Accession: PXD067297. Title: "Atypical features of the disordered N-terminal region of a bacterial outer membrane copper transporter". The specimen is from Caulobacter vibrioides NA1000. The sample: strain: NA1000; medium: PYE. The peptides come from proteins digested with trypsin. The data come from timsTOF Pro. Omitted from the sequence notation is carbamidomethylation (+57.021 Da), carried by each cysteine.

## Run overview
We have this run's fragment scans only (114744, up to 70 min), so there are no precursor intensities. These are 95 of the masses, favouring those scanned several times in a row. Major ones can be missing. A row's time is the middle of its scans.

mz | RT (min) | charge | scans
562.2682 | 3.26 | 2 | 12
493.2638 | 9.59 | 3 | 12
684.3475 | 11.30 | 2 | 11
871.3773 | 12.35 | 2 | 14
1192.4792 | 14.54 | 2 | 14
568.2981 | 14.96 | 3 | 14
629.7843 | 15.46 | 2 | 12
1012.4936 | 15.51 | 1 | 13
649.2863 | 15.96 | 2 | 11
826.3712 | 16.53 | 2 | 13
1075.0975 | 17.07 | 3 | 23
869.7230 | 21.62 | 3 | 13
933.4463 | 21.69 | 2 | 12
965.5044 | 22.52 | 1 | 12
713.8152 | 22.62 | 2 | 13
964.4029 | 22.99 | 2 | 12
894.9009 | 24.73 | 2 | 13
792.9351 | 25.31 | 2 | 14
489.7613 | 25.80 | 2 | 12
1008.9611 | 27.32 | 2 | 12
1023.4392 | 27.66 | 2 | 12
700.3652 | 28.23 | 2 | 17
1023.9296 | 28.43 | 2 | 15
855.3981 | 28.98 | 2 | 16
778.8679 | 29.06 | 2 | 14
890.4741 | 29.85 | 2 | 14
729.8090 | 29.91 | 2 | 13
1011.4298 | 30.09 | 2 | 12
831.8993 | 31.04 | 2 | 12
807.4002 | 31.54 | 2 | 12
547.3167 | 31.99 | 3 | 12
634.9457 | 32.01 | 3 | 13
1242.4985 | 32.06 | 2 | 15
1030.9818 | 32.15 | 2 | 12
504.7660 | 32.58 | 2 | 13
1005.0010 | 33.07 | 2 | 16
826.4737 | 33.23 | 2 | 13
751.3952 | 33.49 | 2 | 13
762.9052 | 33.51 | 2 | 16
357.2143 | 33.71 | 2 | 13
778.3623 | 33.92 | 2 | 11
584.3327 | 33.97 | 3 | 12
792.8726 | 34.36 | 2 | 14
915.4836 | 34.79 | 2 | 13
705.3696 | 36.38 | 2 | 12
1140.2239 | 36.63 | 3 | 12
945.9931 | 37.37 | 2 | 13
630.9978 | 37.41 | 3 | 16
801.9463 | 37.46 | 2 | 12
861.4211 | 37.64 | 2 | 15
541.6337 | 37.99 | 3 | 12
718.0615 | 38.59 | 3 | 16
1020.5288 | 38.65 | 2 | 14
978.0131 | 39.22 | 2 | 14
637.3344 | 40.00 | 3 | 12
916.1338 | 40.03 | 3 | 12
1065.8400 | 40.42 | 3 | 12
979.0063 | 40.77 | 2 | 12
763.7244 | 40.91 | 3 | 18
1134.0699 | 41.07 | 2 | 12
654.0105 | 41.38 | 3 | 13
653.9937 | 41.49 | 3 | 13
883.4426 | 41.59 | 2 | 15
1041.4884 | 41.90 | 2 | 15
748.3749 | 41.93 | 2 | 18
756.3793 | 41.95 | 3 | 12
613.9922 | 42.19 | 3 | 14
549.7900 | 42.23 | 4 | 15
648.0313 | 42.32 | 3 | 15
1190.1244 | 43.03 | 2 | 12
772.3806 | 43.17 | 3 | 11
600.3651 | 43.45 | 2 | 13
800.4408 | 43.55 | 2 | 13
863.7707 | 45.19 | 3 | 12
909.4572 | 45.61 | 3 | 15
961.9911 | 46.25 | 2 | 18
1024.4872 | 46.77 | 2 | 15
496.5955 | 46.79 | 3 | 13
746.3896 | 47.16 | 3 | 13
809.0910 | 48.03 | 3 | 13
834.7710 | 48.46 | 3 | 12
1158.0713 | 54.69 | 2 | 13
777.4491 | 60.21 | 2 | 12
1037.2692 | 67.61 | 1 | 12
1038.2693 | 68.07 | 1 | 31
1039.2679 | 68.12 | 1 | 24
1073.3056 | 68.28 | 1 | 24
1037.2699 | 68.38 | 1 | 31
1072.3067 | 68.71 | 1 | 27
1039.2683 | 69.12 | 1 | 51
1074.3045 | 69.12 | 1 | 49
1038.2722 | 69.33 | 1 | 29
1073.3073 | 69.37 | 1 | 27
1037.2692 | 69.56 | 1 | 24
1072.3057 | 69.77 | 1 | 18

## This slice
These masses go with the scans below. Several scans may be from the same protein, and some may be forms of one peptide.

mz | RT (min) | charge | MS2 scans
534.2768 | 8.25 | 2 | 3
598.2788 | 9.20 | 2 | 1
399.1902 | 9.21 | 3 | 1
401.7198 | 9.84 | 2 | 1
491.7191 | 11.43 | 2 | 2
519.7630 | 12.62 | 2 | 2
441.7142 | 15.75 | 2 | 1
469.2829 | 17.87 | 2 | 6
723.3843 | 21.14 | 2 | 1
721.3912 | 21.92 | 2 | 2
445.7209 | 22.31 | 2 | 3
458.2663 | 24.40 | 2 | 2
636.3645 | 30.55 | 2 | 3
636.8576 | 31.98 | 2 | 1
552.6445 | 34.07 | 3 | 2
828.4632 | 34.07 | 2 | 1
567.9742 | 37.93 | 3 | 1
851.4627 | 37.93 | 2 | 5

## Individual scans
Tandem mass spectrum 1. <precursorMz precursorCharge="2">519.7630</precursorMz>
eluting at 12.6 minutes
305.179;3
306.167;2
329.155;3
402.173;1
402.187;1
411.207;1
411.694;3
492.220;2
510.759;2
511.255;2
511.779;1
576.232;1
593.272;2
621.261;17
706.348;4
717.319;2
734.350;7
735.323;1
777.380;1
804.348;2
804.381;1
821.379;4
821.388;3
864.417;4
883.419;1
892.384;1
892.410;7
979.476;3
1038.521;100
Proposed sequence: RGDYEISAK, probability 0.99
Peak assignments: 305.18 y3, 329.16 b3, 402.19 b7-H2O^2+, 492.22 b4, 510.76 parent-H2O^2+, 511.26 parent-NH3^2+, 621.26 b5, 706.35 a6, 717.32 b6-NH3, 734.35 b6, 804.35 b7-NH3, 821.38 b7, 864.42 y8-H2O, 892.41 b8, 1038.52 parent

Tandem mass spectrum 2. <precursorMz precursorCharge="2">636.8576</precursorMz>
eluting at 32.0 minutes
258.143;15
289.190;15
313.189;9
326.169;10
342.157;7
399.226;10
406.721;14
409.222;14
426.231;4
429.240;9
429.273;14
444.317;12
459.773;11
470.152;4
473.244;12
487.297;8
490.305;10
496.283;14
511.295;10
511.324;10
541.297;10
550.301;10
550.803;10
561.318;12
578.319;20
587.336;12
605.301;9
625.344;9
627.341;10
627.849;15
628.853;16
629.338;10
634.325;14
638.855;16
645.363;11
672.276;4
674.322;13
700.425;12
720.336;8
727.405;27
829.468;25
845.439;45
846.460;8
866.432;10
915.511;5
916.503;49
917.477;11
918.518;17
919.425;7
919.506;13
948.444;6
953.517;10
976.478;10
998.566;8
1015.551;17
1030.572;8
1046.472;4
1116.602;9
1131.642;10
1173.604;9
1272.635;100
Proposed sequence: VGTVSEITLEPK, probability 0.99
Peak assignments: 258.14 b3, 406.72 y7-NH3^2+, 426.23 b5-H2O, 550.30 y10-NH3^2+, 550.80 y10-NH3^2+ 13C, 578.32 y11-H2O^2+, 587.34 y5, 627.85 parent-H2O^2+, 700.43 y6, 829.47 y7, 916.50 y8, 1015.55 y9, 1116.60 y10

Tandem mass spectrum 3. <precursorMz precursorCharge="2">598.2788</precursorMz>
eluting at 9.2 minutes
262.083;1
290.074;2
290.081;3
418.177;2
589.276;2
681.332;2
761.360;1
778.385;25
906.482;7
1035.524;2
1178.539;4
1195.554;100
Proposed sequence: CEKPGGATYGR, probability 0.90
Peak assignments: 262.08 a2, 290.08 b2, 418.18 b3, 589.28 parent-H2O^2+, 681.33 y7, 761.36 y8-NH3, 778.39 y8, 906.48 y9, 1035.52 y10, 1195.55 parent

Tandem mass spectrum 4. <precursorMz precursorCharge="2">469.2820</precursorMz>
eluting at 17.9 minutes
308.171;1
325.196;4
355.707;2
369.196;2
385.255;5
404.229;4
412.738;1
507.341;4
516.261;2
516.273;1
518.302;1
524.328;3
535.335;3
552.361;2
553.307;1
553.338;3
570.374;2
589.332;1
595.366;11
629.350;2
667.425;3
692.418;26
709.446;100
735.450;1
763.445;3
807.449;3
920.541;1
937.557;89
Proposed sequence: LDPARPLR, probability 0.99
Peak assignments: 325.20 internal PAR, 385.26 y3, 404.23 y7-NH3^2+, 412.74 y7^2+, 524.33 y4-NH3, 535.34 internal PARPL, 553.31 b5, 595.37 y5-NH3, 692.42 y6-NH3, 709.45 y6, 735.45 a7, 763.45 b7, 807.45 y7-NH3, 937.56 parent

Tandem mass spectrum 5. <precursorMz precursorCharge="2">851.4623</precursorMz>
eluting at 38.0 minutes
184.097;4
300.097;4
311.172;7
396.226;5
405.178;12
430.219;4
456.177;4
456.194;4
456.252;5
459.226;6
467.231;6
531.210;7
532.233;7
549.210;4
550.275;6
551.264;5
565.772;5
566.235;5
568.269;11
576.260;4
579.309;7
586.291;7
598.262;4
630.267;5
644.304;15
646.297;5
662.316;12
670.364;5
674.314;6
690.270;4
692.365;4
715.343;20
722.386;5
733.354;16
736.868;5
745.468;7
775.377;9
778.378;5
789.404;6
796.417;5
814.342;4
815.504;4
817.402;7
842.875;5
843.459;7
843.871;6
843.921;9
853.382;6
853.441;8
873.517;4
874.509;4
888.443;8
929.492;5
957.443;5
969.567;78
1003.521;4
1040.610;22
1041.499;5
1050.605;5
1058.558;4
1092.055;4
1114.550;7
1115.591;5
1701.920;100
Proposed sequence: FGEAGSLAPGAAVTVAGVK, probability 0.60
Peak assignments: 396.23 internal PGAAV, 405.18 b4, 644.30 b7-H2O, 662.32 b7, 715.34 b8-H2O, 733.35 b8, 815.50 y9, 969.57 y11, 1040.61 y12, 1701.92 parent

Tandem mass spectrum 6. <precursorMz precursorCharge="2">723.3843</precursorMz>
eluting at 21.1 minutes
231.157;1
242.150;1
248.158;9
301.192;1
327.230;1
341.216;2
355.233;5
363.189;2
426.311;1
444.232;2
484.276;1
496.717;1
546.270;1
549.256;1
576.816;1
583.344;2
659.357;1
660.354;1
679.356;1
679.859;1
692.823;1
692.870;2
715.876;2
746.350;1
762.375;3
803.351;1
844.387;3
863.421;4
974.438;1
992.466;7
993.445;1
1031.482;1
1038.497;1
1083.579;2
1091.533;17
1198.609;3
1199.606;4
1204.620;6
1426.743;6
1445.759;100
Proposed sequence: AGLIVETGRADDTK, probability 0.99
Peak assignments: 242.15 b3, 248.16 y2, 355.23 b4, 363.19 y3, 546.27 y10^2+, 549.26 y5, 583.34 b6, 659.36 y12^2+, 679.36 y13-NH3^2+, 679.86 y13-NH3^2+ 13C, 762.38 y7, 863.42 y8, 992.47 y9, 1083.58 b11, 1091.53 y10, 1198.61 b12, 1199.61 b12 13C, 1204.62 y11, 1445.76 parent

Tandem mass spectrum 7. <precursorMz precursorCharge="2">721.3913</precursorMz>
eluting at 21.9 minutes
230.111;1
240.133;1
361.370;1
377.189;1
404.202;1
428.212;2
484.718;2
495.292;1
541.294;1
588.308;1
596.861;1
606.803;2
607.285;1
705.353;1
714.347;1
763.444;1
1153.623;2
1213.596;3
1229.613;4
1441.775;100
Proposed sequence: LVPGRVEISSDNR, probability 0.60
Peak assignments: 606.80 y11-NH3^2+, 1153.62 b11, 1229.61 y11, 1441.78 parent

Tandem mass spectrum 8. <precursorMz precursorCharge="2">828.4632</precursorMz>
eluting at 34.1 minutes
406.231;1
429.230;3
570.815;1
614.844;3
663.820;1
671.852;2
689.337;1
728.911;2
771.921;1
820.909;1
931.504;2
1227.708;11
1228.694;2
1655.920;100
Proposed sequence: LSIDPTVKLPADSTAK, probability 0.90
Peak assignments: 406.23 y4, 429.23 b4, 671.85 y13^2+, 689.34 y7, 771.92 y15^2+, 1227.71 y12, 1655.92 parent

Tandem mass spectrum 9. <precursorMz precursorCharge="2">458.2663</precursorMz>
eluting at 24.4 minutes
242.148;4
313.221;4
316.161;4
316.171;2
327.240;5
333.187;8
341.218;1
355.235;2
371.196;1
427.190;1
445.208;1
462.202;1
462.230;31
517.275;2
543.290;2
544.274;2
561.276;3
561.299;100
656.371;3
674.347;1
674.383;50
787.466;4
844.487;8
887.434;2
Relative to scan 6, the neutral mass is about 530.24 Da lighter. Shared peaks include scan 6's b3 and b4. Shifted by that mass: scan 6's y8 to 333.19 (y3 here), y9 to 462.23 (y4 here), y10 to 561.30 (y5 here), y11 to 674.38 (y6 here).
Proposed sequence: AGLIVETGR, probability 0.99
Peak assignments: 242.15 b3, 316.16 y3-NH3, 327.24 a4, 333.19 y3, 355.24 b4, 445.21 y4-NH3, 462.23 y4, 543.29 y5-H2O, 544.27 y5-NH3, 561.30 y5, 656.37 y6-H2O, 674.38 y6, 787.47 y7, 844.49 y8

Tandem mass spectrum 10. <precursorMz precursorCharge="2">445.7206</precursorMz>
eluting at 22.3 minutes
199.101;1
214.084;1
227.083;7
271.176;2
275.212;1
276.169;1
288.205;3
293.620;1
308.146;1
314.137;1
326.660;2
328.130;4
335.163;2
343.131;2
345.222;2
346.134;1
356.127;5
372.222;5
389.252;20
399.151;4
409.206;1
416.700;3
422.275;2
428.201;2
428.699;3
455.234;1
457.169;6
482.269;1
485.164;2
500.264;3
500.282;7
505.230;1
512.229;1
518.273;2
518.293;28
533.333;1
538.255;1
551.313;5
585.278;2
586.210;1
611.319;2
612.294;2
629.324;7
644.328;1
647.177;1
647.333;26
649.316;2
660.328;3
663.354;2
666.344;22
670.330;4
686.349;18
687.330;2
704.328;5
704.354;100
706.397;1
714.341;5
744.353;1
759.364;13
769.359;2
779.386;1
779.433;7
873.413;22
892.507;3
Proposed sequence: WGEETLR, probability 0.99
Peak assignments: 271.18 y2-NH3, 288.21 y2, 372.22 y3-NH3, 389.25 y3, 500.28 y4-H2O, 518.29 y4, 629.32 y5-H2O, 647.33 y5, 686.35 y6-H2O, 687.33 y6-NH3, 704.35 y6

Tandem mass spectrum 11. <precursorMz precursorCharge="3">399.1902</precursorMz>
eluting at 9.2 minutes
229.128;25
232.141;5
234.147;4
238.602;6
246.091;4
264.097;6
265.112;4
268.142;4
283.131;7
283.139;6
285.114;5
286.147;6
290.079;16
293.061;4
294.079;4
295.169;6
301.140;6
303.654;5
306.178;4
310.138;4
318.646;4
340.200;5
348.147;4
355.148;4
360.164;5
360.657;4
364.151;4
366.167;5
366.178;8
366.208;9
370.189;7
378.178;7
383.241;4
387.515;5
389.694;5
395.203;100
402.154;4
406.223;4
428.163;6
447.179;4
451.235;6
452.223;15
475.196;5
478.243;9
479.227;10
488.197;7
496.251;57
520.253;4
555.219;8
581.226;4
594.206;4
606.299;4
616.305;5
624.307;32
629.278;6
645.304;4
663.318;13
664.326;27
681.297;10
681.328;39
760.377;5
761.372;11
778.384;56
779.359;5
Same neutral mass as scan 3, in a different charge state and at about the same time. Recurring here: that scan's b2, y7 and y8.
Proposed sequence: CEKPGGATYGR, probability 0.99
Peak assignments: 232.14 y2, 283.14 internal PGGA, 290.08 b2, 303.65 y6-H2O^2+, 340.20 internal KPGG, 378.18 y3-NH3, 389.69 y8^2+, 395.20 y3, 478.24 y4-H2O, 479.23 y4-NH3, 496.25 y4, 555.22 b5-NH3, 606.30 y6-H2O, 624.31 y6, 629.28 b6, 663.32 y7-H2O, 681.33 y7, 760.38 y8-H2O, 761.37 y8-NH3, 778.38 y8

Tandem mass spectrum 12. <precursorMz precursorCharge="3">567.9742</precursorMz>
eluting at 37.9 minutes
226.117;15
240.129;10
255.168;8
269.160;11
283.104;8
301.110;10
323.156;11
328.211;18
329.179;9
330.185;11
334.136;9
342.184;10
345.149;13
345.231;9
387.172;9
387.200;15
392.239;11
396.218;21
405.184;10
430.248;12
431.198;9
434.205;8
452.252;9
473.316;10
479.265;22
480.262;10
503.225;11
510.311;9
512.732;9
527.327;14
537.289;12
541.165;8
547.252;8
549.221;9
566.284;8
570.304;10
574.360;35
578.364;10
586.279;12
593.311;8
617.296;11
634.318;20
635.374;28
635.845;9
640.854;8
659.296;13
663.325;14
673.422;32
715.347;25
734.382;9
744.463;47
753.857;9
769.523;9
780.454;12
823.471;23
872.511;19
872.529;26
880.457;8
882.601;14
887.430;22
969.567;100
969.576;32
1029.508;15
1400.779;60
Proposed sequence: FGEAGSLAPGAAVTVAGVK, probability 0.99
Peak assignments: 226.12 internal APG, 328.21 y7-H2O^2+, 334.14 b3, 387.17 b4-H2O, 405.18 b4, 473.32 y5, 549.22 b6, 574.36 y6, 640.85 y15-NH3^2+, 673.42 y7, 715.35 b8-H2O, 744.46 y8, 872.53 y10, 887.43 b10, 969.58 y11, 1029.51 b12

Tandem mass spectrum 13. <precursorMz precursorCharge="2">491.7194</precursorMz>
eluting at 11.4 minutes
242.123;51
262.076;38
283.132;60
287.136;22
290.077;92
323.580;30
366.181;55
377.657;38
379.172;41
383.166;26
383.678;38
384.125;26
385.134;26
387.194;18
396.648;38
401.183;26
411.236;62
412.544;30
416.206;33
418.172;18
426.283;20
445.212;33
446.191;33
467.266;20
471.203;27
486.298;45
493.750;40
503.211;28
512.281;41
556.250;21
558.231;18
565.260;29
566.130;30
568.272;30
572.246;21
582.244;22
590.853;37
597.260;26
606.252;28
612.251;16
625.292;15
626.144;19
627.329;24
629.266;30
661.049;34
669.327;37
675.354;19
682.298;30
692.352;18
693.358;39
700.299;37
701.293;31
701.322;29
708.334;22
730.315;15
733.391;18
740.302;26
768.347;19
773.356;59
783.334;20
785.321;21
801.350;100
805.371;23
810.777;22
Against scan 3, this peptide measures about 213.12 Da lighter. The peaks in common include scan 3's b2 and b3. Shifted by that mass: scan 3's y8 to 565.26 (y6 here), y9 to 693.36 (y7 here).
Proposed sequence: CEKPGGATY, probability 0.98
Peak assignments: 283.13 y2, 290.08 b2, 401.18 b8^2+, 418.17 b3, 565.26 y6, 572.25 b5, 612.25 b6-NH3, 629.27 b6, 675.35 y7-H2O, 682.30 b7-H2O, 693.36 y7, 700.30 b7, 773.36 a8, 783.33 b8-H2O, 801.35 b8, 805.37 y8-NH3

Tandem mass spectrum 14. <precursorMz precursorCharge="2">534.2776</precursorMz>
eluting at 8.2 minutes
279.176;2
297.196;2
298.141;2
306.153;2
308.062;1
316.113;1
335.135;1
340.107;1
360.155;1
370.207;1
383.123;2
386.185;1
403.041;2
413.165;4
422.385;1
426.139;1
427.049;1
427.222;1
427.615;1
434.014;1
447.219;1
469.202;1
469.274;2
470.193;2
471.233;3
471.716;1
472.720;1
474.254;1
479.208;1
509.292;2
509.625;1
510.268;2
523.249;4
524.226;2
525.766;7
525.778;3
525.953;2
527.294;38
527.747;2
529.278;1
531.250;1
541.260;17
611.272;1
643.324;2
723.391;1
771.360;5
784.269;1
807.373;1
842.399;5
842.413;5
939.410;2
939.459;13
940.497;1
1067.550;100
Proposed sequence: KPAEDPPASR, probability 0.99
Peak assignments: 297.20 b3, 298.14 internal PAE, 316.11 internal AED, 386.19 y7^2+, 413.17 internal PAED, 447.22 b9^2+, 509.29 y5-H2O, 510.27 y5-NH3, 523.25 b5-H2O, 524.23 b5-NH3, 525.77 parent-NH3^2+, 527.29 y5, 541.26 b5, 771.36 y7, 842.40 y8, 939.46 y9, 1067.55 parent

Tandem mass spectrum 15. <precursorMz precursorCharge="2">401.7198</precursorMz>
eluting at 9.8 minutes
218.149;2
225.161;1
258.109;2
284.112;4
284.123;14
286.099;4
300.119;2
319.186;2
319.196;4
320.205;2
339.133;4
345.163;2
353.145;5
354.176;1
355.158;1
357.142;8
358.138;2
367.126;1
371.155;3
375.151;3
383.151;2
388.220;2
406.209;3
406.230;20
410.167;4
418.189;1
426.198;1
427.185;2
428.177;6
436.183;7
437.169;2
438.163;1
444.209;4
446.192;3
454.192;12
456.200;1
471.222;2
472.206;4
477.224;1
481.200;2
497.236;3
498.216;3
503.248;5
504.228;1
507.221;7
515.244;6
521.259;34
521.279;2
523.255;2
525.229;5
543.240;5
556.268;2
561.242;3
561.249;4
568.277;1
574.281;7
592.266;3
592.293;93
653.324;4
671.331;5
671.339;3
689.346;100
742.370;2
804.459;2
Proposed sequence: LPADSTAK, probability 0.99
Peak assignments: 218.15 y2, 284.12 internal PAD, 319.20 y3, 371.16 internal PADS, 375.15 internal ADST, 388.22 y4-H2O, 406.23 y4, 472.21 internal PADST, 503.25 y5-H2O, 504.23 y5-NH3, 521.26 y5, 543.24 internal PADSTA, 574.28 y6-H2O, 592.29 y6, 671.34 y7-H2O, 689.35 y7

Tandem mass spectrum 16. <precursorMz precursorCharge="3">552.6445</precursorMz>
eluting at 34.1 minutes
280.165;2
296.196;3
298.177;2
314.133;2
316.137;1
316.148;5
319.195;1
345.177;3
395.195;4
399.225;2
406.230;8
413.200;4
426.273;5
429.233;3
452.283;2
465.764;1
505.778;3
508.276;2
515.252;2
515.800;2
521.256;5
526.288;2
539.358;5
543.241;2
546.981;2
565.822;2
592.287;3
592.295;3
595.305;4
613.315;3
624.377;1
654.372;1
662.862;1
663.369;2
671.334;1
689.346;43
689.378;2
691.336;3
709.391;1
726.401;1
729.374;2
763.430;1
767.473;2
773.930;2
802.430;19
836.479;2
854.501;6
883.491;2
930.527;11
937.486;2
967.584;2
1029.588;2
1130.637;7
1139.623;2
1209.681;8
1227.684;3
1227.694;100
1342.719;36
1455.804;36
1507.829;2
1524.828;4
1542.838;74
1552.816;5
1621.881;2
Same neutral mass as scan 8, in a different charge state and at about the same time. Shared peaks include scan 8's b4, y4, y7 and y12.
Proposed sequence: LSIDPTVKLPADSTAK, probability 0.99
Peak assignments: 280.17 internal PTV-H2O, 296.20 b3-H2O, 298.18 internal PTV, 314.13 internal DPT, 316.15 internal SID, 319.20 y3, 345.18 y7^2+, 406.23 y4, 413.20 internal SIDP, 426.27 internal PTVK, 429.23 b4, 465.76 y9^2+, 508.28 b5-H2O, 521.26 y5, 526.29 b5, 539.36 internal PTVKL, 543.24 internal PADSTA, 565.82 y11^2+, 592.30 y6, 662.86 y13-H2O^2+, 663.37 y13-H2O^2+ 13C, 671.33 y7-H2O, 689.35 y7, 726.40 b7, 802.43 y8, 836.48 b8-H2O, 854.50 b8, 930.53 y9, 967.58 b9, 1029.59 y10, 1130.64 y11, 1209.68 y12-H2O, 1227.69 y12, 1342.72 y13, 1455.80 y14, 1524.83 y15-H2O, 1542.84 y15

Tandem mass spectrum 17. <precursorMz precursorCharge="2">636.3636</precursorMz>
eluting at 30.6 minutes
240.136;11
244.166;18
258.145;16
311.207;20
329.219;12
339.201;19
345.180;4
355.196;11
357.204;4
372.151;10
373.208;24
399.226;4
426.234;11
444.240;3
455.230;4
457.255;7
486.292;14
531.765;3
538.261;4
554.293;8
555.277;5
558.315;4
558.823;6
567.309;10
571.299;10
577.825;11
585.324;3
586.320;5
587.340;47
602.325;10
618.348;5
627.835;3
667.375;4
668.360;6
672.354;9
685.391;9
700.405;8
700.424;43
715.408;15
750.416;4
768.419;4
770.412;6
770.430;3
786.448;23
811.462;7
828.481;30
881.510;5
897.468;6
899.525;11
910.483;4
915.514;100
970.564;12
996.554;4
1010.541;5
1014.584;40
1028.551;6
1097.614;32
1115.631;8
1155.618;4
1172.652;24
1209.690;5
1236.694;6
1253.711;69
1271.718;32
Proposed sequence: VGTVSQITLEPK, probability 0.99
Peak assignments: 240.14 b3-H2O, 244.17 y2, 258.15 b3, 339.20 b4-H2O, 345.18 internal GTVS, 355.20 y3-H2O, 373.21 y3, 426.23 b5-H2O, 486.29 y4, 554.29 b6-H2O, 555.28 b6-NH3, 558.32 y10^2+, 577.83 y11-H2O^2+, 587.34 y5, 667.38 b7-H2O, 668.36 b7-NH3, 685.39 b7, 700.42 y6, 768.42 b8-H2O, 811.46 y7-NH3, 828.48 y7, 881.51 b9-H2O, 899.53 b9, 915.51 y8, 1014.58 y9, 1097.61 y10-H2O, 1115.63 y10, 1155.62 y11-NH3, 1172.65 y11, 1271.72 parent
Probable second peptide in the scan: GDQALALEVAQR/2 at m/z 635.84, with 372.15 b4, 602.33 y5, 715.41 y6, 786.45 y7, 897.47 b9, 970.56 y9

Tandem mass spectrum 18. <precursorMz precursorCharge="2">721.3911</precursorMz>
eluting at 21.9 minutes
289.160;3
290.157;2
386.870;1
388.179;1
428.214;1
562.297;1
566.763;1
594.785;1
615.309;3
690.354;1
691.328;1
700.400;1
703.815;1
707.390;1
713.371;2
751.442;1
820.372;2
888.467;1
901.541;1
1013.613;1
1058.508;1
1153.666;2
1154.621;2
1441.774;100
Proposed sequence: LVPGRVEISSDNR, probability 0.90
Peak assignments: 289.16 y2, 615.31 y11^2+, 691.33 y6, 751.44 b7, 820.37 y7, 1058.51 y9-NH3

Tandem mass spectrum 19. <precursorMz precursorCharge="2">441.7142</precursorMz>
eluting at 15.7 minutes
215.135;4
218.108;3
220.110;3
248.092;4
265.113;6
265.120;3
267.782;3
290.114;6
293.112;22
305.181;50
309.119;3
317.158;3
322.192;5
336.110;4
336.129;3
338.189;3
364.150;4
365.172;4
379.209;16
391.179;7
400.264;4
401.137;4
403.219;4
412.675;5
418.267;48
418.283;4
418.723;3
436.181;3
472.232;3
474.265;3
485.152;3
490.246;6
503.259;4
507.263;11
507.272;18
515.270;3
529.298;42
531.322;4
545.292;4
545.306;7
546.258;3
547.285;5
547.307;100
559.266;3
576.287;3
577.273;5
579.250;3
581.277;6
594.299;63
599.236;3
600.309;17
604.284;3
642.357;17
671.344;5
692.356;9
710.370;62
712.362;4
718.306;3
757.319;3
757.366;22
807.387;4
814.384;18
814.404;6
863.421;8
Proposed sequence: GDYEISAK, probability 0.99
Peak assignments: 265.12 internal YE-CO, 293.11 internal YE, 305.18 y3, 418.27 y4, 529.30 y5-H2O, 547.31 y5, 692.36 y6-H2O, 710.37 y6, 718.31 b7-H2O, 807.39 y7-H2O

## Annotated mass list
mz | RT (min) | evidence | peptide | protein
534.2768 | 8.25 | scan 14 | KPAEDPPASR | Uncharacterized protein (A0A0H3C7L3)
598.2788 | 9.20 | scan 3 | CEKPGGATYGR | Uncharacterized protein (A0A0H3C7L3)
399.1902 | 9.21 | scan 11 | CEKPGGATYGR | Uncharacterized protein (A0A0H3C7L3)
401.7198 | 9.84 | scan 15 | LPADSTAK | Organic solvent resistance transport system Ttg2C protein (A0A0H3CE51)
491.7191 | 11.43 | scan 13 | CEKPGGATY | Uncharacterized protein (A0A0H3C7L3)
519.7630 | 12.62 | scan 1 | RGDYEISAK | Organic solvent resistance transport system Ttg2C protein (A0A0H3CE51)
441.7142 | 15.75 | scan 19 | GDYEISAK | Organic solvent resistance transport system Ttg2C protein (A0A0H3CE51)
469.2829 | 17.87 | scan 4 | LDPARPLR | Uncharacterized protein (A0A0H3C7L3)
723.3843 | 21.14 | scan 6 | AGLIVETGRADDTK | Uncharacterized protein (A0A0H3C7L3)
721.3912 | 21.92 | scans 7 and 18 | LVPGRVEISSDNR | Uncharacterized protein (A0A0H3C7L3)
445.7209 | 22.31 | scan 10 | WGEETLR | Uncharacterized protein (A0A0H3C7L3)
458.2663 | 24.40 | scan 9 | AGLIVETGR | Uncharacterized protein (A0A0H3C7L3)
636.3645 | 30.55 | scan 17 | VGTVSQITLEPK | Organic solvent resistance transport system Ttg2C protein (A0A0H3CE51)
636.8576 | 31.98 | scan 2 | VGTVSEITLEPK | Organic solvent resistance transport system Ttg2C protein (A0A0H3CE51) (or a close relative)
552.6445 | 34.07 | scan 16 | LSIDPTVKLPADSTAK | Organic solvent resistance transport system Ttg2C protein (A0A0H3CE51)
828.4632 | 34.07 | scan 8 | LSIDPTVKLPADSTAK | Organic solvent resistance transport system Ttg2C protein (A0A0H3CE51)
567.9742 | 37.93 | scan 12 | FGEAGSLAPGAAVTVAGVK | Organic solvent resistance transport system Ttg2C protein (A0A0H3CE51)
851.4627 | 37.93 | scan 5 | FGEAGSLAPGAAVTVAGVK (uncertain) | Organic solvent resistance transport system Ttg2C protein (A0A0H3CE51), if the peptide is right

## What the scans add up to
- Scans 1, 2, 8, 12, 15, 16, 17 and 19: 7 peptides of Organic solvent resistance transport system Ttg2C protein (CCNA_03808, A0A0H3CE51). These scans cover residues 37-76 and 84-99 of its 170 residues. 1 of the peptides could also come from a close relative. Scan 5 may belong here too.
- Scans 3, 4, 6, 9, 10, 11, 13, 14 and 18: 8 peptides of Uncharacterized protein (CCNA_01533, A0A0H3C7L3). These scans cover residues 36-67 and 181-211 of its 229 residues. Scan 7 may belong here too.